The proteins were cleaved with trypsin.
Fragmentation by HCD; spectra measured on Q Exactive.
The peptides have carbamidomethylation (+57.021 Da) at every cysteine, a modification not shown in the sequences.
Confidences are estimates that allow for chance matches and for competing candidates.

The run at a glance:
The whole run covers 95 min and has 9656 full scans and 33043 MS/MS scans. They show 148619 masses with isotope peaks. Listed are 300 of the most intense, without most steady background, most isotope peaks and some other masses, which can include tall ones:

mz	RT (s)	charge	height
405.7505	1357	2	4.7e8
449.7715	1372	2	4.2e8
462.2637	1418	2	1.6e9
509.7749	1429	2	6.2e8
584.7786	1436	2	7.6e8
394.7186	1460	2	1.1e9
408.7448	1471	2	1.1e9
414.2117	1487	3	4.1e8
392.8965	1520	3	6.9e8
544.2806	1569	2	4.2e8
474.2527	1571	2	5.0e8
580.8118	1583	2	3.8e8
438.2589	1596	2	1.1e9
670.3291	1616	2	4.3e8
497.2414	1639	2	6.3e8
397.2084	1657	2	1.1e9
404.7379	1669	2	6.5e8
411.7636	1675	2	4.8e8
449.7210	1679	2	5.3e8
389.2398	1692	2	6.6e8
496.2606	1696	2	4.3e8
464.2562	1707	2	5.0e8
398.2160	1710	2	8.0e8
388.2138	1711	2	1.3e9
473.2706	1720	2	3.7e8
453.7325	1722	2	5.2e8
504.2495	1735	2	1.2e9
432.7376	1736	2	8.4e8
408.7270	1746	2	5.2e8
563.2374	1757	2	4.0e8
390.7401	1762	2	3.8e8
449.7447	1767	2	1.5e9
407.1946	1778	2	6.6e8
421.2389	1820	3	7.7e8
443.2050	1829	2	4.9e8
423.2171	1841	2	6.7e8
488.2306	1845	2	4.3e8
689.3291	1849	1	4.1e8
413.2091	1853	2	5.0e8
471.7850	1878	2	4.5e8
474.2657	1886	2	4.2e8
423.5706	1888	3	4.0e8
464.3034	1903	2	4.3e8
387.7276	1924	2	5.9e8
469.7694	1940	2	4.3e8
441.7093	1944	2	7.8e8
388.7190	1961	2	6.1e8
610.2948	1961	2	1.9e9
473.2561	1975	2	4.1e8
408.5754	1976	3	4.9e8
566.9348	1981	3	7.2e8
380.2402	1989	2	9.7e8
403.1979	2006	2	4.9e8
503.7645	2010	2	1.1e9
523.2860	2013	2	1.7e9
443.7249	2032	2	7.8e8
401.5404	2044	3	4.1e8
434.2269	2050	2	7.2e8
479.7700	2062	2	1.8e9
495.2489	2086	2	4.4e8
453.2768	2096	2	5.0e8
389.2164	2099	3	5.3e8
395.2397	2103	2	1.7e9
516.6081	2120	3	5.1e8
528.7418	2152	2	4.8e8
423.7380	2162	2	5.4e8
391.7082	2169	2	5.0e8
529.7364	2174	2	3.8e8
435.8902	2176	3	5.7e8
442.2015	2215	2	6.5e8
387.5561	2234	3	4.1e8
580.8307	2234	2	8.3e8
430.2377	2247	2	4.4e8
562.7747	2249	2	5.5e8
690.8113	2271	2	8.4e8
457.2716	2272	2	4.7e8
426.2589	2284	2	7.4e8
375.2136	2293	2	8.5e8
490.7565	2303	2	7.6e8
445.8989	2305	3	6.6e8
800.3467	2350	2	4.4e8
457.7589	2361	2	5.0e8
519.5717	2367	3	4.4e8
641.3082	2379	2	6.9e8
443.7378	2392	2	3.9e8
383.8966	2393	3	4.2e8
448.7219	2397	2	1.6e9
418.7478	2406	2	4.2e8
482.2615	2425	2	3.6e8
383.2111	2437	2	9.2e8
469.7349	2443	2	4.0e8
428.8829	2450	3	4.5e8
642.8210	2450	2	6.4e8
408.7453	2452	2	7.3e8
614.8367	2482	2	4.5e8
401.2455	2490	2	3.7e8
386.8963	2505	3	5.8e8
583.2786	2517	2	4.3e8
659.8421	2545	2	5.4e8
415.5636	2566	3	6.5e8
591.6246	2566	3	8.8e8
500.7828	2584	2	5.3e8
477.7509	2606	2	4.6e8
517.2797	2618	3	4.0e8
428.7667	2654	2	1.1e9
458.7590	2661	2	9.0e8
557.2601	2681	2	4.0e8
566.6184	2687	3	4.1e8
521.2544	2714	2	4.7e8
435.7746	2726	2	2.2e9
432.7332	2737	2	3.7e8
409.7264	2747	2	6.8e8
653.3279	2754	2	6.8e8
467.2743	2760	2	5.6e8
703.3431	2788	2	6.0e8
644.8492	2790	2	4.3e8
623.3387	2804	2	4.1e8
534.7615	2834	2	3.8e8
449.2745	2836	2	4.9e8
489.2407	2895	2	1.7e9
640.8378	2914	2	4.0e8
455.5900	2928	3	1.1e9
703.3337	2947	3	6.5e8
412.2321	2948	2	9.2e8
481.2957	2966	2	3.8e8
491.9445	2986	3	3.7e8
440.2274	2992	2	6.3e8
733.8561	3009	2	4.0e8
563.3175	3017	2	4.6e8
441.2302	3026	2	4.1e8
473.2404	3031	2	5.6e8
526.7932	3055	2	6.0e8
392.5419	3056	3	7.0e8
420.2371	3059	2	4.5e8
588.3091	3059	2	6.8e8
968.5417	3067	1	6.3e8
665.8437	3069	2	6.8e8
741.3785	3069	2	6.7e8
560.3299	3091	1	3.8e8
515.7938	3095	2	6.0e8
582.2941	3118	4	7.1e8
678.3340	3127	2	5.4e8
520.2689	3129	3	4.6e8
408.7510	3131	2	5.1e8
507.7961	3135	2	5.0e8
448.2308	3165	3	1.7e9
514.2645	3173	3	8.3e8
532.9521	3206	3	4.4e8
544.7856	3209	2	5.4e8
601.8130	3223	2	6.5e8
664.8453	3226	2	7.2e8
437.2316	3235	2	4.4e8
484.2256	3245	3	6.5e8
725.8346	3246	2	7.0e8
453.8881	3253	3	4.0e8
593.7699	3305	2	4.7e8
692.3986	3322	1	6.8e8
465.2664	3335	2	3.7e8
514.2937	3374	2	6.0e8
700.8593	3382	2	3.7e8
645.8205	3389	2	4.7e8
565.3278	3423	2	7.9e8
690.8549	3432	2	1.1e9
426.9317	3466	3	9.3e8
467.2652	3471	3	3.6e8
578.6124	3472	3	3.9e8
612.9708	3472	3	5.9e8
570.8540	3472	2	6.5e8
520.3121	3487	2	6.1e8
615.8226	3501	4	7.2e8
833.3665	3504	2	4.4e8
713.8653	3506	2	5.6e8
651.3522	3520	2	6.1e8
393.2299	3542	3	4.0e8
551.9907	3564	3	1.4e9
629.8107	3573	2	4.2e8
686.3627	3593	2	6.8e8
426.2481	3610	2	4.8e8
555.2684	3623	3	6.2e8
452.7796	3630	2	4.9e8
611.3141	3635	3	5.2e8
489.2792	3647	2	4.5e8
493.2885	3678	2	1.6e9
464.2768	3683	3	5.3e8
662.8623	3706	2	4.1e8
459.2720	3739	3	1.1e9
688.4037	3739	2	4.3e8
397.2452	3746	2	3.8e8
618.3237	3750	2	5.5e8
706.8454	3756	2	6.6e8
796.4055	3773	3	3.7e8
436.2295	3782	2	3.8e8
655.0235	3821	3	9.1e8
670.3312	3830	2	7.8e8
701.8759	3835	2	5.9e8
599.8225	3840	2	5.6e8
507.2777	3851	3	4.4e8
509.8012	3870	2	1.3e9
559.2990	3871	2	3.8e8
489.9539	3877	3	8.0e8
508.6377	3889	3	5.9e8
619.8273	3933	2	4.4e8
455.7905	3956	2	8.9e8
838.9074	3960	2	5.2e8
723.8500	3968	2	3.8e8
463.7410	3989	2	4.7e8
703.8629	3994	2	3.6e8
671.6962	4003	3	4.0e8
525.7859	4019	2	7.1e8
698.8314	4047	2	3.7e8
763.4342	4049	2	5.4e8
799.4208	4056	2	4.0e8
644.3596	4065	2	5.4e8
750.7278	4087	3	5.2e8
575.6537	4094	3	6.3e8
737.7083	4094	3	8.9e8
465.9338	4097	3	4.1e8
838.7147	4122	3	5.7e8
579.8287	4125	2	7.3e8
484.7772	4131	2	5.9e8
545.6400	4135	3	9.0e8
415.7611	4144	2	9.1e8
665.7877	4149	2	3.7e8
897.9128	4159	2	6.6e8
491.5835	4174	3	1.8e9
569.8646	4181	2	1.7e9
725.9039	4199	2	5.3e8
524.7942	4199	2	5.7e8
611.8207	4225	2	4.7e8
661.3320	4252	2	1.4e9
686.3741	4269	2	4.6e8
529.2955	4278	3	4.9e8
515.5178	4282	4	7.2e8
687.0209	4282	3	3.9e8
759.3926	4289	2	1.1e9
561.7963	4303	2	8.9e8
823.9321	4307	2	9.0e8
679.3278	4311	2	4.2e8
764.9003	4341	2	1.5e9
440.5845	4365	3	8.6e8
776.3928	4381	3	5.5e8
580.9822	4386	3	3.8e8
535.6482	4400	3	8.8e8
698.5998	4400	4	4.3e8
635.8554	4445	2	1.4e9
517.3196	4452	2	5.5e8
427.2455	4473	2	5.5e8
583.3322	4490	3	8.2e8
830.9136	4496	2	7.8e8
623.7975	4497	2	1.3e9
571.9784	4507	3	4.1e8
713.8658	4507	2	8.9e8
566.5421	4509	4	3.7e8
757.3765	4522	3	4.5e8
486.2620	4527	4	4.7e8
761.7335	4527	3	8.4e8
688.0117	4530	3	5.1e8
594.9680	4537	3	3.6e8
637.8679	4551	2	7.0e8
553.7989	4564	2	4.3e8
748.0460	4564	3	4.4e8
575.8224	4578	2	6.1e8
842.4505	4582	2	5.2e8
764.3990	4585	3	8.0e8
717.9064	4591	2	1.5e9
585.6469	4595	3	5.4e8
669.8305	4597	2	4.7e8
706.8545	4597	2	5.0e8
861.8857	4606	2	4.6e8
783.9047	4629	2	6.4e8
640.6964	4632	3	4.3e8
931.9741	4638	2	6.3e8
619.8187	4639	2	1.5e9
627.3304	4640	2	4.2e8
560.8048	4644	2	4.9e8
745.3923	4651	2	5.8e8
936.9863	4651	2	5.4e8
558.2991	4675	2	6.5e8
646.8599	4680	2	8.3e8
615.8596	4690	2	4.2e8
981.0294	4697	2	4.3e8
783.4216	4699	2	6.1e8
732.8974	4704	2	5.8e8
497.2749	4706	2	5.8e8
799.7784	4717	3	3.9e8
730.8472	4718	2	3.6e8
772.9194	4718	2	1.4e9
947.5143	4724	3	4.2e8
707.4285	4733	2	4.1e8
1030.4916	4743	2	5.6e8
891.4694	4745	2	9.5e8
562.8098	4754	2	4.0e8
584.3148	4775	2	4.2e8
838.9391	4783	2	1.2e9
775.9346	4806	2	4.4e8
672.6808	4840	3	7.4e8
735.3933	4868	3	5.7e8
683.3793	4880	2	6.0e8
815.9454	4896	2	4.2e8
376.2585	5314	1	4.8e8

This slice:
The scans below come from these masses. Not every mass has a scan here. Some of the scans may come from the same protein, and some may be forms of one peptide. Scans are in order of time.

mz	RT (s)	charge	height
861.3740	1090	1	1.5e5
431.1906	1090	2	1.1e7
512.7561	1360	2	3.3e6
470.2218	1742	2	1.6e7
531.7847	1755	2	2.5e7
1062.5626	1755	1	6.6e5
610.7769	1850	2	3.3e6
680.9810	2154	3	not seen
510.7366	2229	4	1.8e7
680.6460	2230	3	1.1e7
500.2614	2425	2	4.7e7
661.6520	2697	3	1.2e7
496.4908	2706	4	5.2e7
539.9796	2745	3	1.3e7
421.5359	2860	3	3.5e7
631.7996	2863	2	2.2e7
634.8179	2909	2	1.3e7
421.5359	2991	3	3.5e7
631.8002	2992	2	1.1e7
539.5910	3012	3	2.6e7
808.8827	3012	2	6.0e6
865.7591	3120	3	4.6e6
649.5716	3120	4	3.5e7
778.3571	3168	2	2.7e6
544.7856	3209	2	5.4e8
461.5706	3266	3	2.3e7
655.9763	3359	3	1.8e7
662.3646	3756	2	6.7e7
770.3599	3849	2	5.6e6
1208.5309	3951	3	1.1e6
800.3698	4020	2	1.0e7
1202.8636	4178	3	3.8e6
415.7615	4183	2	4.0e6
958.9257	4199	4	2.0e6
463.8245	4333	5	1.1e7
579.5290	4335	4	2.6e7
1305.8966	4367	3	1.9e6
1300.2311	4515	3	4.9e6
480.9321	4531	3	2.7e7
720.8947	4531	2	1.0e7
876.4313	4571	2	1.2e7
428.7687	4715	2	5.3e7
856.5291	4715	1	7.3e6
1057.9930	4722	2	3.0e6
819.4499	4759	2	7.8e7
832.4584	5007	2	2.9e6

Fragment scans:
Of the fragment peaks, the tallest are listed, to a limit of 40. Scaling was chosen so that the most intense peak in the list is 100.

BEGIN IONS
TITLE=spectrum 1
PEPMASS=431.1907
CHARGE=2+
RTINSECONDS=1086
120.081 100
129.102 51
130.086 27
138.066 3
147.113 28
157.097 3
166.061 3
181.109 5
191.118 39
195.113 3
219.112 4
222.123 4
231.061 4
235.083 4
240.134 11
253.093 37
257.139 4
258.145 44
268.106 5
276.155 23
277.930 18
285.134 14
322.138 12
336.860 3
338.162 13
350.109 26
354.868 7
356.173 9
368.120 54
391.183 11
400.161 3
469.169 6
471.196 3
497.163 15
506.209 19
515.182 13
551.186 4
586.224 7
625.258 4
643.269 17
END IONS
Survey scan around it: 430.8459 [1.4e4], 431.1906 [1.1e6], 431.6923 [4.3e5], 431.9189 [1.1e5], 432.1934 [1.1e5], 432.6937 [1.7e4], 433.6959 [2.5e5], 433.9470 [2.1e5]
Annotated peaks: 120.081 [immonium F] | 129.102 [y1-H2O] | 130.086 [y1-NH3] | 147.113 [y1] | 191.118 [a2] | 219.112 [b2] | 231.061 [int DD] | 253.093 [int HD] | 257.139 [int FH-CO] | 258.145 [y2-H2O] | 276.155 [y2] | 285.134 [int FH] | 322.138 [y5^2] | 338.162 [b3-H2O] | 356.173 [b3] | 368.120 [int HDD] | 391.183 [y3] | 400.161 [int FHD] | 471.196 [b4] | 497.163 [int HDDE] | 506.209 [y4] | 586.224 [b5] | 625.258 [y5-H2O] | 643.269 [y5]
Peptide: AFHDDEK
Posterior probability: 99%

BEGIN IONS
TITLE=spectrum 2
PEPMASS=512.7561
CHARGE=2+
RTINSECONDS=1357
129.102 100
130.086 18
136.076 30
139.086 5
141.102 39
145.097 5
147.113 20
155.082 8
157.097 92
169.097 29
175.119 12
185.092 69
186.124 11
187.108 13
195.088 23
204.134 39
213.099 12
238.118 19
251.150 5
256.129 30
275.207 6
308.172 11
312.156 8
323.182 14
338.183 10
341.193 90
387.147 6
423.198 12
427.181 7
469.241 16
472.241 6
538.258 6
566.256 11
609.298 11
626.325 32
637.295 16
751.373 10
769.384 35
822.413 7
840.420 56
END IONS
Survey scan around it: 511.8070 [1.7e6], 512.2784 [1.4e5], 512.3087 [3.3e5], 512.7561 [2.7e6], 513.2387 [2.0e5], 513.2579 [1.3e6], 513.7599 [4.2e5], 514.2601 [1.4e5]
Annotated peaks: 129.102 [y1-H2O] | 130.086 [y1-NH3] | 141.102 [int PA-CO] | 147.113 [y1] | 157.097 [a2] | 169.097 [int PA] | 185.092 [b2] | 186.124 [y2-H2O] | 187.108 [y2-NH3] | 195.088 [int HG] | 204.134 [y2] | 238.118 [b3-H2O] | 251.150 [int IH] | 256.129 [b3] | 308.172 [int GIH] | 312.156 [int PAE[Methyl]] | 323.182 [y3-H2O] | 341.193 [y3] | 423.198 [int DGIH] | 427.181 [int PAE[Methyl]D] | 469.241 [y9^2] | 609.298 [y6-NH3] | 626.325 [y6] | 751.373 [y7-H2O] | 769.384 [y7] | 822.413 [y8-H2O] | 840.420 [y8]
Peptide: SPAE[Methyl]DGIHGK
Posterior probability: 90%

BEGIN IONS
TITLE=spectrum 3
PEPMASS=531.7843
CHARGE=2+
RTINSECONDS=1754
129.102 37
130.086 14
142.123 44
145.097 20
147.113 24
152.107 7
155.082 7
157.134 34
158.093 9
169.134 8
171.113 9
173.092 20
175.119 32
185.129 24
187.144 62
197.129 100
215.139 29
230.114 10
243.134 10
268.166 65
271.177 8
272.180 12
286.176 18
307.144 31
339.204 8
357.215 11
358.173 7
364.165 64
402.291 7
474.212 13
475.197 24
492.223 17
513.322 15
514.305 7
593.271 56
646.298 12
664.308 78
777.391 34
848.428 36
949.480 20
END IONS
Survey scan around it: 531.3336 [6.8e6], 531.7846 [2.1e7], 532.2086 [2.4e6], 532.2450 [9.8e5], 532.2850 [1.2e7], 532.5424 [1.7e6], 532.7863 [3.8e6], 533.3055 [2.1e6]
Annotated peaks: 129.102 [y1-H2O] | 130.086 [y1-NH3] | 145.097 [int TA-CO] | 147.113 [y1] | 155.082 [int TA-H2O] | 157.134 [int AI-CO] | 173.092 [int TA] | 185.129 [int AI] | 187.144 [a2] | 197.129 [b2-H2O] | 215.139 [b2] | 230.114 [int TQ] | 268.166 [b3-H2O] | 286.176 [b3] | 307.144 [y2] | 357.215 [int TAIA] | 358.173 [int ATQG] | 364.165 [y3] | 474.212 [y4-H2O] | 475.197 [y4-NH3] | 492.223 [y4] | 593.271 [y5] | 646.298 [y6-H2O] | 664.308 [y6] | 777.391 [y7] | 848.428 [y8] | 949.480 [y9]
Peptide: ITAIATQGCK
Posterior probability: 99%

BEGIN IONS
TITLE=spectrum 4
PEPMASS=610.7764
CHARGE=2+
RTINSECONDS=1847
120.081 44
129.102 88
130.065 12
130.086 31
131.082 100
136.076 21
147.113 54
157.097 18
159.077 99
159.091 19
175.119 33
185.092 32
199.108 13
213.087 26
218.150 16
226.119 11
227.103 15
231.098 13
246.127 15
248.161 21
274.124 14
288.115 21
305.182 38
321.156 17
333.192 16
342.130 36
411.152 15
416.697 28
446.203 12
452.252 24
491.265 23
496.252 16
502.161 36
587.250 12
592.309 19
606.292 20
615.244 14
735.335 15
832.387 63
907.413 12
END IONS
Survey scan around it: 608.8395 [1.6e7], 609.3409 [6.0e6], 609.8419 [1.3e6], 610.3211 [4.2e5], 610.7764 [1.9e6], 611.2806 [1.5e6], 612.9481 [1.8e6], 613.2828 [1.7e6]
Annotated peaks: 129.102 [y1-H2O] | 130.086 [y1-NH3] | 131.082 [a2] | 147.113 [y1] | 159.077 [b2] | 199.108 [int TP] | 213.087 [int ET-H2O] | 218.150 [y2] | 227.103 [int PE] | 231.098 [int ET] | 246.127 [int CI-CO] | 274.124 [int CI] | 342.130 [int PED] | 416.697 [y7^2] | 491.265 [y4] | 502.161 [int PEDC] | 606.292 [y5] | 615.244 [int PEDCI] | 735.335 [y6] | 832.387 [y7]
Peptide: SAETPEDCIAK
Posterior probability: 99%

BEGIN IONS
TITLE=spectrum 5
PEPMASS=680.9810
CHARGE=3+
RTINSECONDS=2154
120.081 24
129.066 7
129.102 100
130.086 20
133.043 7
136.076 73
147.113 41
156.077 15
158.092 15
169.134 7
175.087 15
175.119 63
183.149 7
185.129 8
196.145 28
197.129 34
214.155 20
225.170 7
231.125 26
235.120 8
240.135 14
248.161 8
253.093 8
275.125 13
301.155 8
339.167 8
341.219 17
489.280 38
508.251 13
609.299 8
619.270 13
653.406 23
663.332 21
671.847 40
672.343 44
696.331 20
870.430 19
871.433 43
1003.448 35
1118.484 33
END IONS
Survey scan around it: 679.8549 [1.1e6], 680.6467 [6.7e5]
Annotated peaks: 120.081 [immonium F] | 136.076 [immonium Y] | 158.092 [y1-NH3] | 175.119 [y1] | 214.155 [a2] | 339.167 [b3-H2O] | 508.251 [y4] | 609.299 [y5] | 619.270 [y11-H2O^2] | 696.331 [y6] | 1003.448 [y9] | 1118.484 [y10]
Peptide: QLN[Deamidated]YKHHDGSYSTFGER via the M+1 peak
Posterior probability: 80%
Other possibilities: Q[Deamidated]LNYKHHDGSYSTFGER via the M+1 peak (5%)

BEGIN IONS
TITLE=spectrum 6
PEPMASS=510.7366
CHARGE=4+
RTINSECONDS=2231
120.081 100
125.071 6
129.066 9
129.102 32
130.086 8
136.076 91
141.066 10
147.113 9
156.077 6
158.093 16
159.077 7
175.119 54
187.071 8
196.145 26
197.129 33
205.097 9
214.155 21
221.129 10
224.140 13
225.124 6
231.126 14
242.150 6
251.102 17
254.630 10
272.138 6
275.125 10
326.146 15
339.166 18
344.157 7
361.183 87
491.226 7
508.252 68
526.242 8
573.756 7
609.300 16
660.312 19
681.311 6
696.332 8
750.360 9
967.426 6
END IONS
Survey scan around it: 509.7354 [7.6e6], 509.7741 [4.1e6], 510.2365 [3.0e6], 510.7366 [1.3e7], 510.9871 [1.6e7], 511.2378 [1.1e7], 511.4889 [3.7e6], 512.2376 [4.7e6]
Annotated peaks: 120.081 [immonium F] | 136.076 [immonium Y] | 158.093 [y1-NH3] | 159.077 [int GE-CO] | 175.119 [y1] | 187.071 [int GE] | 205.097 [int FG] | 214.155 [a2] | 224.140 [b2-H2O] | 225.124 [b2-NH3] | 242.150 [b2] | 251.102 [int SY] | 254.630 [y4^2] | 275.125 [int HH] | 339.166 [b3-H2O] | 344.157 [y3-NH3] | 361.183 [y3] | 491.226 [y4-NH3] | 508.252 [y4] | 609.300 [y5] | 696.332 [y6]
Peptide: QLN[Deamidated]YKHHDGSYSTFGER
Posterior probability: 85%

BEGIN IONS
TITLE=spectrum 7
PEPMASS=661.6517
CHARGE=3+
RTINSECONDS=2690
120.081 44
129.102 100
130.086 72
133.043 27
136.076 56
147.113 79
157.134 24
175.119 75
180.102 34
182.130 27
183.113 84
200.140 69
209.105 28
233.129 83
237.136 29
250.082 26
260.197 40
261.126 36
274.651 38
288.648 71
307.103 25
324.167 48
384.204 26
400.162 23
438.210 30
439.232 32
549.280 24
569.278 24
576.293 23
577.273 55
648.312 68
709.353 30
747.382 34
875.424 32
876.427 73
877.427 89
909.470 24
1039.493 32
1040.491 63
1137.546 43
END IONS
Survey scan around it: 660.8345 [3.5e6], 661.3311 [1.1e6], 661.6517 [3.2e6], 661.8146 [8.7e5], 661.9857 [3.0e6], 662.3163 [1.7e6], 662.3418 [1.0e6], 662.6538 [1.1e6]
Annotated peaks: 120.081 [immonium F] | 129.102 [y1-H2O] | 130.086 [y1-NH3] | 133.043 [immonium C(cam)] | 147.113 [y1] | 200.140 [a2] | 209.105 [int HA] | 237.136 [int HV] | 260.197 [y2] | 288.648 [b5-H2O^2] | 324.167 [b6-H2O^2] | 384.204 [int FHV] | 400.162 [int DFH] | 438.210 [int TQHA] | 439.232 [b4-H2O] | 576.293 [b5-H2O] | 577.273 [b5-NH3] | 648.312 [b6-NH3] | 747.382 [b7-NH3] | 875.424 [b8-H2O] | 876.427 [b8-NH3]
Peptide: QVTQHAVEGDCDFHVLK
Posterior probability: 60%

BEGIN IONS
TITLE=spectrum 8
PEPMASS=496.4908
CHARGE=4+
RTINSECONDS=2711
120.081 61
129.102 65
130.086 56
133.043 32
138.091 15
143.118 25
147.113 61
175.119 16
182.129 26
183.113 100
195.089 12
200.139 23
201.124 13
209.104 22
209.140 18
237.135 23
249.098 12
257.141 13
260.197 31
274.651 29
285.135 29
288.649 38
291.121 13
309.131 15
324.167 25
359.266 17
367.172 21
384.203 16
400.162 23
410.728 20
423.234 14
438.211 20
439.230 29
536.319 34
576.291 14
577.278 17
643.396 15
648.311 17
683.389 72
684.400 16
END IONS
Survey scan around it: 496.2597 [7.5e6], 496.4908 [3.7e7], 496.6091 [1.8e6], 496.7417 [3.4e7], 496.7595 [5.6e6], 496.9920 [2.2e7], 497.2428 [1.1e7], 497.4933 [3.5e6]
Annotated peaks: 120.081 [immonium F] | 129.102 [y1-H2O] | 130.086 [y1-NH3] | 133.043 [immonium C(cam)] | 147.113 [y1] | 200.139 [a2] | 260.197 [y2] | 288.649 [b5-H2O^2] | 324.167 [b6-H2O^2] | 359.266 [y3] | 367.172 [int TQH] | 384.203 [int FHV] | 400.162 [int DFH] | 438.211 [int TQHA] | 439.230 [b4-H2O] | 576.291 [b5-H2O] | 577.278 [b5-NH3] | 643.396 [y5] | 648.311 [b6-NH3]
Peptide: QVTQHAVEGDCDFHVLK
Posterior probability: 90%

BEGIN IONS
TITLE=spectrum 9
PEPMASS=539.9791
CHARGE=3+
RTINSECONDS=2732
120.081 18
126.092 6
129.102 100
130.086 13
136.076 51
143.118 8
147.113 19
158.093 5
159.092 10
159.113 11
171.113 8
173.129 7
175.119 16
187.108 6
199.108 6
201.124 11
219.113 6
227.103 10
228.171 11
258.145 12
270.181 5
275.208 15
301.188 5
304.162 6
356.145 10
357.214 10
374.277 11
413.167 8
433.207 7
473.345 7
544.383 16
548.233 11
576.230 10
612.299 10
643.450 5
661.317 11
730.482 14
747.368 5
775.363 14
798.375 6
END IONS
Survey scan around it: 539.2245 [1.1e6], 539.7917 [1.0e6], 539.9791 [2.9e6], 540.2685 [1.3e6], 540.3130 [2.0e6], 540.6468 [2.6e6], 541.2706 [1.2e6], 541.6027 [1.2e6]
Annotated peaks: 129.102 [y1-H2O] | 130.086 [y1-NH3] | 136.076 [immonium Y] | 147.113 [y1] | 258.145 [int SVA] | 270.181 [int VAV] | 275.208 [y2] | 356.145 [int PEE] | 357.214 [int SVAV] | 374.277 [y3] | 413.167 [int PEEG] | 473.345 [y4] | 544.383 [y5] | 576.230 [int PEEGY] | 612.299 [b6] | 643.450 [y6] | 730.482 [y7] | 747.368 [a7] | 775.363 [b7]
Peptide: KAPEEGYLSVAVVKK
Posterior probability: 99%
Probable co-eluting peptide: KTSLQDFHLDEER (3+, m/z 539.93): 175.119 [y1] | 304.162 [y2] | 433.207 [y3] | 548.233 [y4] | 661.317 [y5] | 798.375 [y6]

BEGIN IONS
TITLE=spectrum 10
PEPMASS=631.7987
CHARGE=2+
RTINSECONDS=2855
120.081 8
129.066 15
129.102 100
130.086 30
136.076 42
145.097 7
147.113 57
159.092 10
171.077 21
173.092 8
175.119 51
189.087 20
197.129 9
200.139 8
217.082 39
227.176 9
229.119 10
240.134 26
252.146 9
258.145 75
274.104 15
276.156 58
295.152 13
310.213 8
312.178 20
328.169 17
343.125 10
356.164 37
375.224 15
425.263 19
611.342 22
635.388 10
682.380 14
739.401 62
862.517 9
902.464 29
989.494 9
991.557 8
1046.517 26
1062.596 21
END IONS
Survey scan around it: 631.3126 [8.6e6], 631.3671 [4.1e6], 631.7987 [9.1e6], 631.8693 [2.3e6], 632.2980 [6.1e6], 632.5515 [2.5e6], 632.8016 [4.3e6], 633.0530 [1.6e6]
Annotated peaks: 129.066 [int GA] | 136.076 [immonium Y] | 159.092 [immonium W] | 175.119 [y1] | 189.087 [a2] | 217.082 [b2] | 274.104 [b3] | 295.152 [y2-NH3] | 312.178 [y2] | 343.125 [b4-H2O] | 425.263 [y3] | 611.342 [y4] | 682.380 [y5] | 739.401 [y6] | 902.464 [y7] | 989.494 [y8] | 1046.517 [y9]
Peptide: TDGSYGAWLHR
Posterior probability: 99%

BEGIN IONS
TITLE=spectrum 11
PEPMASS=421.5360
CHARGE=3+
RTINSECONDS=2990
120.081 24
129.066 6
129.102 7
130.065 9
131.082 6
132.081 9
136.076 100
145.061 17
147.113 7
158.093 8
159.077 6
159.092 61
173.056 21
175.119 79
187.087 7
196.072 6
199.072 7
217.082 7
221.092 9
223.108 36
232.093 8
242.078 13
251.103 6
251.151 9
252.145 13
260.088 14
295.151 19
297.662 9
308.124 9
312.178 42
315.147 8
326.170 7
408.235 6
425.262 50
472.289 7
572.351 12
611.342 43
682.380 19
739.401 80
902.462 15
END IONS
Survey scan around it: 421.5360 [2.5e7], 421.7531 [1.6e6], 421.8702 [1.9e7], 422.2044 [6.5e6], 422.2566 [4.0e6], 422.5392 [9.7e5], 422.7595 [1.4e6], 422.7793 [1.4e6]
The same neutral mass as scan 10, at another charge, but 2 min later. Shared peaks include scan 10's b2, y1, y2, y3, y4, y5, y6 and y7.
Annotated peaks: 129.066 [int GA] | 136.076 [immonium Y] | 145.061 [int GS] | 158.093 [y1-NH3] | 159.092 [immonium W] | 173.056 [int DG] | 175.119 [y1] | 199.072 [b2-H2O] | 217.082 [b2] | 221.092 [int YG] | 223.108 [int SY-CO] | 242.078 [int DGS-H2O] | 251.103 [int SY] | 251.151 [int LH] | 260.088 [int DGS] | 295.151 [y2-NH3] | 297.662 [y4-NH3^2] | 308.124 [int GSY] | 312.178 [y2] | 315.147 [int GAW] | 408.235 [y3-NH3] | 425.262 [y3] | 611.342 [y4] | 682.380 [y5] | 739.401 [y6] | 902.462 [y7]
Peptide: TDGSYGAWLHR
Posterior probability: 99%

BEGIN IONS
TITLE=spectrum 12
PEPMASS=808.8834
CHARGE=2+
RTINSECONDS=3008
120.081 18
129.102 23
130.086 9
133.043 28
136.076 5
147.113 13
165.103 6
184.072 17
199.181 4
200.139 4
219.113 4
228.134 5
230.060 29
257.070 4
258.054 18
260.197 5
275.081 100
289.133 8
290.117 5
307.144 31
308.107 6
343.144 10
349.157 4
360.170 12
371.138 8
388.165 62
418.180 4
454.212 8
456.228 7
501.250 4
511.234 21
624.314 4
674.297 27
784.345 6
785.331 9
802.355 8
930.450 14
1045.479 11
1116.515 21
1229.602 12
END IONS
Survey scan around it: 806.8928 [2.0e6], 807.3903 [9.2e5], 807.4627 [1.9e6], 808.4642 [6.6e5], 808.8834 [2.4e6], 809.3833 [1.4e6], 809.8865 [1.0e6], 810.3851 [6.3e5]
Annotated peaks: 120.081 [immonium F] | 129.102 [y1-H2O] | 130.086 [y1-NH3] | 133.043 [a1] | 136.076 [immonium Y] | 147.113 [y1] | 200.139 [int NL-CO] | 228.134 [int NL] | 257.070 [b2-H2O] | 258.054 [b2-NH3] | 275.081 [b2] | 289.133 [y2-H2O] | 290.117 [y2-NH3] | 307.144 [y2] | 308.107 [int FC] | 360.170 [a3] | 371.138 [b3-NH3] | 388.165 [b3] | 454.212 [y3] | 501.250 [b4] | 511.234 [y4] | 674.297 [y5] | 785.331 [y6-NH3] | 802.355 [y6] | 930.450 [y7] | 1045.479 [y8] | 1116.515 [y9] | 1229.602 [y10]
Peptide: CNLLADKQYGFCK
Posterior probability: 99%

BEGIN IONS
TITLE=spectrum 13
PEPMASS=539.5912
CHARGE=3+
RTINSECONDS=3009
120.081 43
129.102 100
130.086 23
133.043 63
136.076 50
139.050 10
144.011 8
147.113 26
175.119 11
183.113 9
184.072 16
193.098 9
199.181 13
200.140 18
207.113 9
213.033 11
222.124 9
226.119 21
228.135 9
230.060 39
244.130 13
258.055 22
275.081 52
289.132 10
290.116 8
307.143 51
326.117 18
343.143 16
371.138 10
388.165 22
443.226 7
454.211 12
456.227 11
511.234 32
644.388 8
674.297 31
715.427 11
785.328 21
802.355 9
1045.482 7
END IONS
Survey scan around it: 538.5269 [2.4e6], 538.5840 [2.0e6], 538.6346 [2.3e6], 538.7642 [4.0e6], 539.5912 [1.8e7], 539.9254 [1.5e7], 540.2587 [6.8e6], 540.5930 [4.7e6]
The same neutral mass as scan 12, at another charge and at about the same time. The peaks in common include scan 12's b3, y1, y2, y3, y4, y5, y6 and y8.
Annotated peaks: 120.081 [immonium F] | 129.102 [y1-H2O] | 130.086 [y1-NH3] | 133.043 [a1] | 136.076 [immonium Y] | 147.113 [y1] | 200.140 [int NL-CO] | 228.135 [int NL] | 244.130 [int DK] | 258.055 [b2-NH3] | 275.081 [b2] | 289.132 [y2-H2O] | 290.116 [y2-NH3] | 307.143 [y2] | 371.138 [b3-NH3] | 388.165 [b3] | 443.226 [int ADKQ] | 454.211 [y3] | 511.234 [y4] | 674.297 [y5] | 785.328 [y6-NH3] | 802.355 [y6] | 1045.482 [y8]
Peptide: CNLLADKQYGFCK
Posterior probability: 99%

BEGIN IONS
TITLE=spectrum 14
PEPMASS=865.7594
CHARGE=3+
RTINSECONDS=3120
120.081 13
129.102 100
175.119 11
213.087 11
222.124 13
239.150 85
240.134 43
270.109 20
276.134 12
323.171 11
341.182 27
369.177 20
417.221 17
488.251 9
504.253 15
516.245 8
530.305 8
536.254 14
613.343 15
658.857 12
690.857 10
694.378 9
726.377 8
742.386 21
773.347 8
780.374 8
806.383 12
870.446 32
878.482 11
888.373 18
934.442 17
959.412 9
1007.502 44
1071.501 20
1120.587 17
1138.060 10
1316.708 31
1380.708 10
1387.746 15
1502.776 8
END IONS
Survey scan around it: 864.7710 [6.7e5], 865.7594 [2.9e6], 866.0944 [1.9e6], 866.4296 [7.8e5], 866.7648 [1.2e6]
Annotated peaks: 120.081 [b2-H2O^2] | 175.119 [y1] | 239.150 [b2-H2O] | 240.134 [b2-NH3] | 270.109 [int PDG] | 341.182 [int KPD] | 369.177 [int PDGV] | 417.221 [y4] | 504.253 [y9-CH4SO^2] | 516.245 [int PDGVF] | 530.305 [y5] | 536.254 [y9^2] | 613.343 [y6-CH4SO] | 658.857 [y12-CH4SO^2] | 690.857 [y12^2] | 694.378 [y13-CH4SO^2] | 726.377 [y13^2] | 742.386 [y7-CH4SO] | 780.374 [y21^3] | 806.383 [y7] | 870.446 [y8-CH4SO] | 934.442 [y8] | 1007.502 [y9-CH4SO] | 1071.501 [y9] | 1120.587 [y10-CH4SO] | 1316.708 [y12-CH4SO] | 1380.708 [y12] | 1387.746 [y13-CH4SO] | 1502.776 [y14-CH4SO]
Peptide: QKPDGVFQEDAPVIHQEM[Oxidation]IGGQR
Posterior probability: 90%

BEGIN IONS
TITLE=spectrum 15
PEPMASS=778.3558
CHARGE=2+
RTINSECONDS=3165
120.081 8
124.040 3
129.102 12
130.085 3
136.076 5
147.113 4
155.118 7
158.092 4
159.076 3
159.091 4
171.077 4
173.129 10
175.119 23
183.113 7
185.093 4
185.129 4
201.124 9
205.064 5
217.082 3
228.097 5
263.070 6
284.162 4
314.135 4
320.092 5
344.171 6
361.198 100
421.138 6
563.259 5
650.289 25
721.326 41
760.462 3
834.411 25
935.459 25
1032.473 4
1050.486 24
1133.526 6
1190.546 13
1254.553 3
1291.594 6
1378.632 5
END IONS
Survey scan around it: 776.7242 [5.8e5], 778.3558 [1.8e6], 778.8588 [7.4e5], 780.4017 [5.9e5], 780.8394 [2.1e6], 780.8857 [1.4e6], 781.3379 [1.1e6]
Annotated peaks: 158.092 [y1-NH3] | 159.076 [int TG] | 159.091 [immonium W] | 173.129 [a2] | 175.119 [y1] | 183.113 [b2-H2O] | 185.129 [int LA] | 201.124 [b2] | 205.064 [int GM[Oxidation]] | 217.082 [int DT] | 263.070 [int M[Oxidation]D] | 284.162 [b3-H2O] | 320.092 [int GM[Oxidation]D] | 344.171 [y2-NH3] | 361.198 [y2] | 421.138 [int TGM[Oxidation]D] | 563.259 [y4] | 650.289 [y5] | 721.326 [y6] | 834.411 [y7] | 935.459 [y8] | 1032.473 [y9-H2O] | 1050.486 [y9] | 1133.526 [y10-CH4SO] | 1190.546 [y11-CH4SO] | 1254.553 [y11] | 1291.594 [y12-CH4SO] | 1378.632 [y13-CH4SO]
Peptide: ISTGM[Oxidation]DTLASSDWR
Posterior probability: 99%

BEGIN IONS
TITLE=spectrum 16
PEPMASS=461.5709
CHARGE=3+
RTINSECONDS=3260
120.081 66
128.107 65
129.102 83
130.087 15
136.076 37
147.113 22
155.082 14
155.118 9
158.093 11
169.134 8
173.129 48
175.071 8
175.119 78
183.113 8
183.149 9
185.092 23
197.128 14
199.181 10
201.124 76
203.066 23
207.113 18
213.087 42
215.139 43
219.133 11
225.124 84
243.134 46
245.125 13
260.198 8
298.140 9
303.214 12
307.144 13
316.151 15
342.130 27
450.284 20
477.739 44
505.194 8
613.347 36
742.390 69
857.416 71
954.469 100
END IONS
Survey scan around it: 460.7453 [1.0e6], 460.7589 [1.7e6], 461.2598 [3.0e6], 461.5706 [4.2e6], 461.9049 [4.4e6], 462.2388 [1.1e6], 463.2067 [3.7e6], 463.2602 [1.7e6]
Annotated peaks: 120.081 [immonium F] | 136.076 [immonium Y] | 158.093 [y1-NH3] | 173.129 [a2] | 175.071 [int SD-CO] | 175.119 [y1] | 183.113 [b2-H2O] | 185.092 [int PD-CO] | 201.124 [b2] | 203.066 [int SD] | 213.087 [int PD] | 298.140 [b3-H2O] | 303.214 [y2] | 316.151 [b3] | 342.130 [int PDE] | 450.284 [y3] | 477.739 [y7^2] | 505.194 [int PDEY] | 613.347 [y4] | 742.390 [y5] | 857.416 [y6] | 954.469 [y7]
Peptide: ISDIPDEYFKR
Posterior probability: 99%

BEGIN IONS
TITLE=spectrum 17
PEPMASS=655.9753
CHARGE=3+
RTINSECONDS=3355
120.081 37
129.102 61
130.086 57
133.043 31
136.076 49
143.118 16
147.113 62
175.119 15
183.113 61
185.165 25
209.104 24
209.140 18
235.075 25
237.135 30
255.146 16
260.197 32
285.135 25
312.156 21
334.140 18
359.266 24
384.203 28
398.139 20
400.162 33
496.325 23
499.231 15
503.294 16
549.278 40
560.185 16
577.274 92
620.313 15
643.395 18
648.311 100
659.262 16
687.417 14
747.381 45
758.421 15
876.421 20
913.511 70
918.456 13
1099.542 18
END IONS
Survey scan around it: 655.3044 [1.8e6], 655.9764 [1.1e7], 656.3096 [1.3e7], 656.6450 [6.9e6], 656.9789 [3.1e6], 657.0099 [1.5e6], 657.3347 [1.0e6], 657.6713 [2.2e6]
Compared with scan 8, the neutral mass is about 17.03 Da lighter. Shared peaks include that scan's y1, y2, y3 and y5.
Annotated peaks: 120.081 [immonium F] | 129.102 [y1-H2O] | 130.086 [y1-NH3] | 133.043 [immonium C(cam)] | 147.113 [y1] | 183.113 [a2] | 209.104 [int HA] | 209.140 [int HV-CO] | 237.135 [int HV] | 260.197 [y2] | 285.135 [int FH] | 312.156 [b3] | 359.266 [y3] | 384.203 [int FHV] | 400.162 [int DFH] | 496.325 [y4] | 499.231 [int DFHV] | 549.278 [a5] | 577.274 [b5] | 620.313 [a6] | 643.395 [y5] | 648.311 [b6] | 747.381 [b7] | 758.421 [y6] | 876.421 [b8] | 918.456 [y7]
Peptide: [Gln->pyro-Glu]-QVTQHAVEGDCDFHVLK
Posterior probability: 99%

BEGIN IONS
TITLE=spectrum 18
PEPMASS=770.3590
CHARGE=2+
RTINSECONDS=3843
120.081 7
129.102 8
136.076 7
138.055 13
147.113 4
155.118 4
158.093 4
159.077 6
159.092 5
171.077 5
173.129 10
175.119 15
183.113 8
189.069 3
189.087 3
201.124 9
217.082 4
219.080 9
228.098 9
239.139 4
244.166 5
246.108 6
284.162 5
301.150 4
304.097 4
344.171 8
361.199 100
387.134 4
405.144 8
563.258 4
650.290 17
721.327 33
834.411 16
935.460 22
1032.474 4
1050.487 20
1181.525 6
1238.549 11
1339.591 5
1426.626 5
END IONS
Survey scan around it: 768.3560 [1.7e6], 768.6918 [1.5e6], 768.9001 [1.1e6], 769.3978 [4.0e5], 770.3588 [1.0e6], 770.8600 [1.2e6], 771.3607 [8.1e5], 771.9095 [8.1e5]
Against scan 15, this peptide measures about 15.99 Da lighter. Shared peaks include that scan's y1, y2, y4, y5, y6, y7, y8 and y9. Shifted by that mass: that scan's y11 to 1238.549.
Annotated peaks: 158.093 [y1-NH3] | 159.077 [int TG] | 159.092 [immonium W] | 171.077 [int ST-H2O] | 173.129 [a2] | 175.119 [y1] | 183.113 [b2-H2O] | 189.069 [int GM] | 189.087 [int ST] | 201.124 [b2] | 217.082 [int DT] | 228.098 [int STG-H2O] | 246.108 [int STG] | 284.162 [b3-H2O] | 304.097 [int GMD] | 344.171 [y2-NH3] | 361.199 [y2] | 405.144 [int TGMD] | 563.258 [y4] | 650.290 [y5] | 721.327 [y6] | 834.411 [y7] | 935.460 [y8] | 1032.474 [y9-H2O] | 1050.487 [y9] | 1181.525 [y10] | 1238.549 [y11] | 1339.591 [y12] | 1426.626 [y13]
Peptide: ISTGMDTLASSDWR
Posterior probability: 99%

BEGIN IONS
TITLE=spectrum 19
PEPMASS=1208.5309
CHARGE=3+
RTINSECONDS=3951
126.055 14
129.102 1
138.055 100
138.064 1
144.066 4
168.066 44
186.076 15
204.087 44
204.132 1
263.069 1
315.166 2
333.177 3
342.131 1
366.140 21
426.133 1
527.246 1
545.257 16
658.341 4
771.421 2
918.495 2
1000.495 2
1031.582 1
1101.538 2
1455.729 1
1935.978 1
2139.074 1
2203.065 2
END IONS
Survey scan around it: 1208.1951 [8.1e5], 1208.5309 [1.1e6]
Annotated peaks: -
Peptide: no reliable match

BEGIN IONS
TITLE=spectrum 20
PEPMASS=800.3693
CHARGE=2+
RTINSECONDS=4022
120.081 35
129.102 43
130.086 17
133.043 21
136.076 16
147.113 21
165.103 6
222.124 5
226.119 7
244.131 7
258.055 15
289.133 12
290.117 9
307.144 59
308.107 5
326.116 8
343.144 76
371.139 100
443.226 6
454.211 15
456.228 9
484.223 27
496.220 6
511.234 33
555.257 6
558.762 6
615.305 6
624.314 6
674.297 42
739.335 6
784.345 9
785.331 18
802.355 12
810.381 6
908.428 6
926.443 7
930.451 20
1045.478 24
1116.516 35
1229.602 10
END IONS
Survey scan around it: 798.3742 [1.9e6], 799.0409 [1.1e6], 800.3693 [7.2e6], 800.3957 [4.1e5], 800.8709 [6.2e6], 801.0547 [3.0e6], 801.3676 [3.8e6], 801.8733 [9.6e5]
Compared with scan 13, the neutral mass is about 17.03 Da lighter. The peaks in common include that scan's y1, y2, y3, y4, y5, y6 and y8. Moved by the same mass: that scan's b2 to 258.055, b3 to 371.139.
Annotated peaks: 120.081 [immonium F] | 129.102 [y1-H2O] | 130.086 [y1-NH3] | 133.043 [a1] | 136.076 [immonium Y] | 147.113 [y1] | 244.131 [int DK] | 258.055 [b2] | 289.133 [y2-H2O] | 290.117 [y2-NH3] | 307.144 [y2] | 308.107 [int FC] | 343.144 [a3] | 371.139 [b3] | 443.226 [int ADKQ] | 454.211 [y3] | 456.228 [a4] | 484.223 [b4] | 496.220 [int QYGF] | 511.234 [y4] | 555.257 [b5] | 558.762 [y9^2] | 615.305 [y10^2] | 674.297 [y5] | 785.331 [y6-NH3] | 802.355 [y6] | 908.428 [b8-H2O] | 926.443 [b8] | 930.451 [y7] | 1045.478 [y8] | 1116.516 [y9] | 1229.602 [y10]
Peptide: CN[Ammonia-loss]LLADKQYGFCK
Posterior probability: 75%

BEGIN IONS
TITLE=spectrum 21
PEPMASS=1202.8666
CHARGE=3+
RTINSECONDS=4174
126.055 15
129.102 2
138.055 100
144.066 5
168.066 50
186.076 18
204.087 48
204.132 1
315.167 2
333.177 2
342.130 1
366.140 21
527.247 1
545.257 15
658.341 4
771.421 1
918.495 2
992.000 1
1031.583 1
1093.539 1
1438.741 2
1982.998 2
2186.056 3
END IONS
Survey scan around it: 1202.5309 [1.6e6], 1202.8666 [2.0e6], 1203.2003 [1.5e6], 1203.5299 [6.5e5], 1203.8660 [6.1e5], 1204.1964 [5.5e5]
Annotated peaks: 129.102 [y1-H2O] | 138.055 [HexNAc fragment] | 144.066 [HexNAc fragment] | 168.066 [HexNAc-2H2O] | 186.076 [HexNAc-H2O] | 204.087 [HexNAc] | 204.132 [y2] | 315.167 [y3-H2O] | 333.177 [y3] | 342.130 [int PDE] | 366.140 [HexHexNAc] | 527.247 [y5-H2O] | 545.257 [y5] | 658.341 [y6] | 771.421 [y7] | 918.495 [y8] | 992.000 [Y0^2] | 1031.583 [y9] | 1093.539 [Y1^2] | 1438.741 [b13] | 1982.998 [Y0] | 2186.056 [Y1]
Peptide: MDYKGN[Glycan:HexNAc4Hex5]ATALFLLPDEGK via the M+1 peak
Posterior probability: 90%

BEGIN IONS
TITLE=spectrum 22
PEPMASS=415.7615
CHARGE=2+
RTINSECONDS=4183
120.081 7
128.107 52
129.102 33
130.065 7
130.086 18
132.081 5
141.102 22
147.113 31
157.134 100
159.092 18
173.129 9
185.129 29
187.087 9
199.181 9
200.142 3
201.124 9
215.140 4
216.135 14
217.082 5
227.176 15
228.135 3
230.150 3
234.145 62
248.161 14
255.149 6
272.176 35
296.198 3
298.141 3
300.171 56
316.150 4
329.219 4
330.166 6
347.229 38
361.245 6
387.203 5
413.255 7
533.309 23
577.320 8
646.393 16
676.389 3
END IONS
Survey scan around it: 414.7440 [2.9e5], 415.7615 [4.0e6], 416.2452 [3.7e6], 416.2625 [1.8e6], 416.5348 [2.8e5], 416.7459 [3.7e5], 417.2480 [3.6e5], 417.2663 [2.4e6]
Annotated peaks: 129.102 [y1-H2O] | 130.086 [y1-NH3] | 147.113 [y1] | 157.134 [a2] | 159.092 [immonium W] | 173.129 [int LS-CO] | 185.129 [b2] | 199.181 [int LL-CO] | 201.124 [int LS] | 216.135 [y2-H2O] | 227.176 [int LL] | 234.145 [y2] | 272.176 [int LW-CO] | 300.171 [int LW] | 329.219 [y3-H2O] | 347.229 [y3] | 387.203 [int WLS] | 413.255 [int LLW] | 533.309 [y4] | 646.393 [y5]
Peptide: ALLWLSK
Posterior probability: 99%

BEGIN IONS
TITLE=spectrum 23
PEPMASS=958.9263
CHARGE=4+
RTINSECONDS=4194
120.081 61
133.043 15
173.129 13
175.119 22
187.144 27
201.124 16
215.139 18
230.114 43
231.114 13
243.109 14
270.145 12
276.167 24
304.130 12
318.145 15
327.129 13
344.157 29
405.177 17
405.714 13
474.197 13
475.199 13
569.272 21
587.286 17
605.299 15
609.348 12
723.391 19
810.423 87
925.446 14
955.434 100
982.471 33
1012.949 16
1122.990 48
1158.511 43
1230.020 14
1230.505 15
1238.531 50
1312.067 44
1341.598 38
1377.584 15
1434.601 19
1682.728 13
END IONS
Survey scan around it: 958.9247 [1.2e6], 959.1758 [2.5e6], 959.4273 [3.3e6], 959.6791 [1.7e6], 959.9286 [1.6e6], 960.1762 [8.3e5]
Annotated peaks: 120.081 [immonium F] | 133.043 [immonium C(cam)] | 173.129 [a2] | 175.119 [y1] | 187.144 [int TI-CO] | 201.124 [b2] | 215.139 [int TI] | 230.114 [int TQ] | 243.109 [int QN] | 270.145 [b3-H2O] | 276.167 [y2] | 344.157 [int TQN] | 405.714 [y8^2] | 475.199 [int TQNM] | 605.299 [b6-H2O] | 609.348 [y5] | 723.391 [y7] | 810.423 [y8] | 925.446 [y9] | 955.434 [y18^2] | 982.471 [y10] | 1012.949 [y19^2] | 1122.990 [y21^2] | 1158.511 [y22^2] | 1230.020 [y23-NH3^2] | 1238.531 [y23^2] | 1312.067 [y24^2] | 1341.598 [y13] | 1377.584 [y25^2] | 1434.601 [y26^2] | 1682.728 [y16]
Peptide: LSSSFTITQNMFCAGYDARPEDACQGDSGGPHVTR
Posterior probability: 99%

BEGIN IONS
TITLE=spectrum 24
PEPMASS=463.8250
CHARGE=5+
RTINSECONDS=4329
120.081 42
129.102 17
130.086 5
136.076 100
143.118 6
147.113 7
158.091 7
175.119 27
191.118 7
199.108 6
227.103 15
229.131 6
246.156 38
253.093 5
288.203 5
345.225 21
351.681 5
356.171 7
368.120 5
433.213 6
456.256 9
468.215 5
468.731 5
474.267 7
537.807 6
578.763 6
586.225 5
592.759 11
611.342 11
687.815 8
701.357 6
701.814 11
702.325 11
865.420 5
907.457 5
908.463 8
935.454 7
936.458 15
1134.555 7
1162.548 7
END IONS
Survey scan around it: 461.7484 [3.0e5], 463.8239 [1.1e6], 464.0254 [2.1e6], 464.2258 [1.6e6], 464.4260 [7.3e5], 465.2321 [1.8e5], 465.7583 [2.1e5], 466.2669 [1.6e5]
Annotated peaks: 120.081 [immonium F] | 136.076 [immonium Y] | 158.091 [y1-NH3] | 175.119 [y1] | 191.118 [a2] | 229.131 [y2-NH3] | 246.156 [y2] | 253.093 [int HD] | 345.225 [y3] | 356.171 [b3] | 368.120 [int HDD] | 456.256 [y4-H2O] | 468.215 [b12^3] | 474.267 [y4] | 586.225 [b5] | 701.357 [y11^2] | 701.814 [b12^2]
Peptide: AFHDDEKAFFGHYLYEVAR
Posterior probability: 90%

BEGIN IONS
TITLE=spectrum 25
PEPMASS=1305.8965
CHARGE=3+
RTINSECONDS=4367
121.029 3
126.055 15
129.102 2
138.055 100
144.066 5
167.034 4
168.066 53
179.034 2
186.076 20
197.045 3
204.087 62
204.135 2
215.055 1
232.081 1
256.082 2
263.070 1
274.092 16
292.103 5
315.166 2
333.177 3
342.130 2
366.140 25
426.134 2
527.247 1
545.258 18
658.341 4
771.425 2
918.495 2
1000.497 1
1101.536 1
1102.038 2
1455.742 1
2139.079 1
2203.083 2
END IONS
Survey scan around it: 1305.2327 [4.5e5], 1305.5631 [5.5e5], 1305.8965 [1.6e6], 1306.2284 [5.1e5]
Annotated peaks: -
Peptide: no confident match

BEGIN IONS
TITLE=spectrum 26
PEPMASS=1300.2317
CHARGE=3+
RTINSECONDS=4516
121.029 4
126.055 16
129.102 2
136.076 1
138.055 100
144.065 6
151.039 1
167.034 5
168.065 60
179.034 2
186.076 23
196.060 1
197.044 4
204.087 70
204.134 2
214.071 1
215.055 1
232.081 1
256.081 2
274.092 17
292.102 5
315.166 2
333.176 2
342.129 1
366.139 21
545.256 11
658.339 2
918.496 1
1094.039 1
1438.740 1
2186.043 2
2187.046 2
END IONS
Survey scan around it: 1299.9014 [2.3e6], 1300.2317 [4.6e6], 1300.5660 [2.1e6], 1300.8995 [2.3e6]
Annotated peaks: -
Peptide: none found

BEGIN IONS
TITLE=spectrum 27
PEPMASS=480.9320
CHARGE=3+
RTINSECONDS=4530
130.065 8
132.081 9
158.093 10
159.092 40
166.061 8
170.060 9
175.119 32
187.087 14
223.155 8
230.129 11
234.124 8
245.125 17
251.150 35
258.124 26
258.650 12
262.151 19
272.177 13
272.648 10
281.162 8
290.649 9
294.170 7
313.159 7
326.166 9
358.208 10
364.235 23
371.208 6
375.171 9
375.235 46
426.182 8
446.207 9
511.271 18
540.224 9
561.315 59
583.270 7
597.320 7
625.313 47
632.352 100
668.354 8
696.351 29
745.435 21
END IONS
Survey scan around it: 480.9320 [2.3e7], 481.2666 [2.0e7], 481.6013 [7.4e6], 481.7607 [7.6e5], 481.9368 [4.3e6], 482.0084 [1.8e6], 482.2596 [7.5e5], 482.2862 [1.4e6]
Annotated peaks: 158.093 [y1-NH3] | 159.092 [immonium W] | 175.119 [y1] | 223.155 [a2] | 230.129 [int AW-CO] | 245.125 [y2-NH3] | 251.150 [b2] | 258.124 [int AW] | 262.151 [y2] | 272.648 [y4-NH3^2] | 281.162 [y4^2] | 313.159 [b5^2] | 358.208 [y3-NH3] | 364.235 [b3] | 371.208 [int LAW] | 375.171 [int IM[Oxidation]N] | 375.235 [y3] | 446.207 [int IM[Oxidation]NA] | 511.271 [b4] | 561.315 [y4] | 597.320 [a5] | 625.313 [b5] | 632.352 [y5] | 668.354 [a6] | 696.351 [b6] | 745.435 [y6]
Peptide: LHIM[Oxidation]NALAWLSR
Posterior probability: 99%

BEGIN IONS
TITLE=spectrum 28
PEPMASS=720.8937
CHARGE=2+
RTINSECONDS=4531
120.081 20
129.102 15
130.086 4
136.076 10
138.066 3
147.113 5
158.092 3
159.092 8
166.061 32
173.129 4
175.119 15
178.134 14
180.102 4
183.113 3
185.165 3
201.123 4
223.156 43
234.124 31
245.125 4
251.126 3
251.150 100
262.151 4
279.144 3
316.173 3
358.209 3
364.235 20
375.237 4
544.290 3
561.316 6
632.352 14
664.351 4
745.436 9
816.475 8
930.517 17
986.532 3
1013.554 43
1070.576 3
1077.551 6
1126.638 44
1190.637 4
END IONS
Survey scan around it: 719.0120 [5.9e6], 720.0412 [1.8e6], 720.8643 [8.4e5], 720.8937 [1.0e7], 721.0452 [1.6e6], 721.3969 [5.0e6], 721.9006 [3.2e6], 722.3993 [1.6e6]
The same neutral mass as scan 27, in a different charge state and at about the same time. Shared peaks include that scan's b2, b3, y1, y2, y3, y4, y5 and y6.
Annotated peaks: 158.092 [y1-NH3] | 159.092 [immonium W] | 173.129 [int LS-CO] | 175.119 [y1] | 183.113 [int LS-H2O] | 201.123 [int LS] | 223.156 [a2] | 245.125 [y2-NH3] | 251.150 [b2] | 262.151 [y2] | 358.209 [y3-NH3] | 364.235 [b3] | 375.237 [y3] | 544.290 [y4-NH3] | 561.316 [y4] | 632.352 [y5] | 664.351 [y11^2] | 745.436 [y6] | 816.475 [y7] | 930.517 [y8] | 1013.554 [y9-CH4SO] | 1077.551 [y9] | 1126.638 [y10-CH4SO] | 1190.637 [y10]
Peptide: LHIM[Oxidation]NALAWLSR
Posterior probability: 99%

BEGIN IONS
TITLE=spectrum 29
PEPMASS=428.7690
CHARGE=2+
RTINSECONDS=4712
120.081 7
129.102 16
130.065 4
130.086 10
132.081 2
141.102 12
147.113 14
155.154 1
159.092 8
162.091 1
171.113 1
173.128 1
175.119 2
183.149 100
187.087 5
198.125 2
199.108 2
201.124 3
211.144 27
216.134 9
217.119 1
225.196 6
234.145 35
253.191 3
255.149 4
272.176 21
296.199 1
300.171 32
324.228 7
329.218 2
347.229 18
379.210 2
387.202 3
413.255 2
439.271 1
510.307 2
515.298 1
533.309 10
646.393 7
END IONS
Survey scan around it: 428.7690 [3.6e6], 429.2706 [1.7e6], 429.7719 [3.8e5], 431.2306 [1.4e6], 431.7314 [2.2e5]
Against scan 22, the neutral mass is about 26.01 Da heavier. Shared peaks include that scan's y1, y2, y3, y4 and y5. Shifted by that mass: that scan's b2 to 211.144.
Annotated peaks: 129.102 [y1-H2O] | 130.086 [y1-NH3] | 147.113 [y1] | 159.092 [immonium W] | 173.128 [int LS-CO] | 183.149 [a2] | 201.124 [int LS] | 211.144 [b2] | 216.134 [y2-H2O] | 217.119 [y2-NH3] | 234.145 [y2] | 272.176 [int LW-CO] | 300.171 [int LW] | 324.228 [b3] | 329.218 [y3-H2O] | 347.229 [y3] | 387.202 [int WLS] | 413.255 [int LLW] | 510.307 [b4] | 515.298 [y4-H2O] | 533.309 [y4] | 646.393 [y5]
Peptide: [Delta:H(2)C(2)]-ALLWLSK
Posterior probability: 90%

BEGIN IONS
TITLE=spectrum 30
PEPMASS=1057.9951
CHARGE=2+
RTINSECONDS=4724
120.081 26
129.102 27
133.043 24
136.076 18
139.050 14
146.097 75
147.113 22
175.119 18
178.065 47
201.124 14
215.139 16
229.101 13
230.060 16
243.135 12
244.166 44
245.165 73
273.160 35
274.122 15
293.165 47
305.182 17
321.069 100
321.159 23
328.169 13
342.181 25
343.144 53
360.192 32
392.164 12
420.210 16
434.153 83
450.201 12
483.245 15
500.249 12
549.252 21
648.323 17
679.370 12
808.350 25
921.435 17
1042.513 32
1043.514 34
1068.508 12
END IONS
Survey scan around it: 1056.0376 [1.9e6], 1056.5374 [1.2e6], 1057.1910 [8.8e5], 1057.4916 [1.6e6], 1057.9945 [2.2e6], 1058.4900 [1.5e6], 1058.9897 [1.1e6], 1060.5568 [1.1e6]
Annotated peaks: 120.081 [immonium F] | 129.102 [y1-H2O] | 133.043 [a1] | 147.113 [y1] | 201.124 [y2-NH3] | 305.182 [y3] | 321.069 [b2] | 420.210 [y4] | 434.153 [b3] | 549.252 [y5] | 648.323 [y6] | 808.350 [y7] | 921.435 [y8] | 1068.508 [y9]
Peptide: CCLLSGVQQFLCVEDSAK via the M+1 peak
Posterior probability: 99%

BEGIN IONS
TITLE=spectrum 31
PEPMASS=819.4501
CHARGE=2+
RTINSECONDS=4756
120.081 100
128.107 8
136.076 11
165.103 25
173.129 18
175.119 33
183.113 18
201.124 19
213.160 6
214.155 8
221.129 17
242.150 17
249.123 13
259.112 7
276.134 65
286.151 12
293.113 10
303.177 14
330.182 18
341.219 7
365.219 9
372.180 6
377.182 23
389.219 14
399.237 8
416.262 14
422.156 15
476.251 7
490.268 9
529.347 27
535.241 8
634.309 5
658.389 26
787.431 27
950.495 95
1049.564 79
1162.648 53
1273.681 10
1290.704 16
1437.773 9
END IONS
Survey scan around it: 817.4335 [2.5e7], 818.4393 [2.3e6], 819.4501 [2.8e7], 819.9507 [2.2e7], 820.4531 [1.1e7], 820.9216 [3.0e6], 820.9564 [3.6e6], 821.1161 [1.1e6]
Annotated peaks: 120.081 [immonium F] | 136.076 [immonium Y] | 173.129 [a2] | 175.119 [y1] | 183.113 [b2-H2O] | 201.124 [b2] | 213.160 [int LV] | 214.155 [int QL-CO] | 221.129 [int TF-CO] | 242.150 [int QL] | 249.123 [int TF] | 276.134 [int FQ] | 286.151 [y2-NH3] | 293.113 [int YE] | 303.177 [y2] | 330.182 [b3-H2O] | 341.219 [int QLV] | 372.180 [int EEL] | 377.182 [int TFQ] | 389.219 [int FQL] | 399.237 [y3-NH3] | 416.262 [y3] | 422.156 [int YEE] | 476.251 [b4] | 490.268 [int TFQL] | 529.347 [y4] | 535.241 [int YEEL] | 658.389 [y5] | 787.431 [y6] | 950.495 [y7] | 1049.564 [y8] | 1162.648 [y9] | 1273.681 [y10-NH3] | 1290.704 [y10] | 1437.773 [y11]
Peptide: VTFQLVYEELLQR
Posterior probability: 99%

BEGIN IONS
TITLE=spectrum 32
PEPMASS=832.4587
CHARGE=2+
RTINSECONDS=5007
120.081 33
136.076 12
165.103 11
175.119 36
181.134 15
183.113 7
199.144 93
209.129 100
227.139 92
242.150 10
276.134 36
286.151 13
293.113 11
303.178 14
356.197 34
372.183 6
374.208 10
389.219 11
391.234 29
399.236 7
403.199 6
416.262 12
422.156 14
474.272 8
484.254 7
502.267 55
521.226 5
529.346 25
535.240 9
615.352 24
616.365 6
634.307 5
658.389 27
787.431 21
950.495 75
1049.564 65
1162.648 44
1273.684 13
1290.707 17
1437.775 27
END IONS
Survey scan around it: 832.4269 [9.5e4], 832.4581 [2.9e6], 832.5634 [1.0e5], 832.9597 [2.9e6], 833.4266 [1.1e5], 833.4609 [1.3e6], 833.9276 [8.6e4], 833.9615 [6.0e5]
Against scan 31, the neutral mass is about 26.02 Da heavier. Shared peaks include that scan's y4, y5, y6, y7, y8, y9, y10 and y11. Shifted by that mass: scan 31's b2 to 227.139, b4 to 502.267.
Annotated peaks: 120.081 [immonium F] | 136.076 [immonium Y] | 175.119 [y1] | 199.144 [a2] | 209.129 [b2-H2O] | 227.139 [b2] | 242.150 [int QL] | 276.134 [int FQ] | 286.151 [y2-NH3] | 293.113 [int YE] | 303.178 [y2] | 356.197 [b3-H2O] | 374.208 [b3] | 389.219 [int FQL] | 399.236 [y3-NH3] | 416.262 [y3] | 422.156 [int YEE] | 474.272 [a4] | 484.254 [b4-H2O] | 502.267 [b4] | 521.226 [int VYEE] | 529.346 [y4] | 535.240 [int YEEL] | 615.352 [b5] | 658.389 [y5] | 787.431 [y6] | 950.495 [y7] | 1049.564 [y8] | 1162.648 [y9] | 1273.684 [y10-NH3] | 1290.707 [y10] | 1437.775 [y11]
Peptide: [Delta:H(2)C(2)]-VTFQLVYEELLQR
Posterior probability: 85%

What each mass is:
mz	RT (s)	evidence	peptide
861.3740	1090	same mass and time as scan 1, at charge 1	AFHDDEK
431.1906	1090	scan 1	AFHDDEK
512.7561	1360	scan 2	SPAE[Methyl]DGIHGK
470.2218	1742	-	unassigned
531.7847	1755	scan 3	ITAIATQGCK
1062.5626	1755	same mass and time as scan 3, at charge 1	ITAIATQGCK
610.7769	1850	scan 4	SAETPEDCIAK
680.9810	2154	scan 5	QLN[Deamidated]YKHHDGSYSTFGER via the M+1 peak (uncertain)
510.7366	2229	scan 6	QLN[Deamidated]YKHHDGSYSTFGER
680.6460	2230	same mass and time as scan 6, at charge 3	QLN[Deamidated]YKHHDGSYSTFGER
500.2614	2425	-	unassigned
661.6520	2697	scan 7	QVTQHAVEGDCDFHVLK (uncertain)
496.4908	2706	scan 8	QVTQHAVEGDCDFHVLK
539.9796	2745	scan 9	KAPEEGYLSVAVVKK
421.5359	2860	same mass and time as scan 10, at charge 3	TDGSYGAWLHR
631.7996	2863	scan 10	TDGSYGAWLHR
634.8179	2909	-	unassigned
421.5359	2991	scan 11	TDGSYGAWLHR
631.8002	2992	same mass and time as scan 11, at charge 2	TDGSYGAWLHR
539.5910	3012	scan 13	CNLLADKQYGFCK
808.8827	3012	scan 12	CNLLADKQYGFCK
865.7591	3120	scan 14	QKPDGVFQEDAPVIHQEM[Oxidation]IGGQR
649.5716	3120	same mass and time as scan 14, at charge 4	QKPDGVFQEDAPVIHQEM[Oxidation]IGGQR
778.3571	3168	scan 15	ISTGM[Oxidation]DTLASSDWR
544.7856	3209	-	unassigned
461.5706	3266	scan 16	ISDIPDEYFKR
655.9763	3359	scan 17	[Gln->pyro-Glu]-QVTQHAVEGDCDFHVLK
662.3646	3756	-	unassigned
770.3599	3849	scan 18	ISTGMDTLASSDWR
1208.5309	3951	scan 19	unassigned
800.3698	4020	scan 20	CN[Ammonia-loss]LLADKQYGFCK (uncertain)
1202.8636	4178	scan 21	MDYKGN[Glycan:HexNAc4Hex5]ATALFLLPDEGK via the M+1 peak
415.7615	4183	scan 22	ALLWLSK
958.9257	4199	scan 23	LSSSFTITQNMFCAGYDARPEDACQGDSGGPHVTR
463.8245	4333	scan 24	AFHDDEKAFFGHYLYEVAR
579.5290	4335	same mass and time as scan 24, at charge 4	AFHDDEKAFFGHYLYEVAR
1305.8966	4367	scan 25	unassigned
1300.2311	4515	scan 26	unassigned
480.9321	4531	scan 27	LHIM[Oxidation]NALAWLSR
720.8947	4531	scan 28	LHIM[Oxidation]NALAWLSR
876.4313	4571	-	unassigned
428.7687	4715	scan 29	[Delta:H(2)C(2)]-ALLWLSK
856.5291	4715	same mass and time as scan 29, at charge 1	[Delta:H(2)C(2)]-ALLWLSK
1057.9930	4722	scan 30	CCLLSGVQQFLCVEDSAK via the M+1 peak
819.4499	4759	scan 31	VTFQLVYEELLQR
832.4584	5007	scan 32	[Delta:H(2)C(2)]-VTFQLVYEELLQR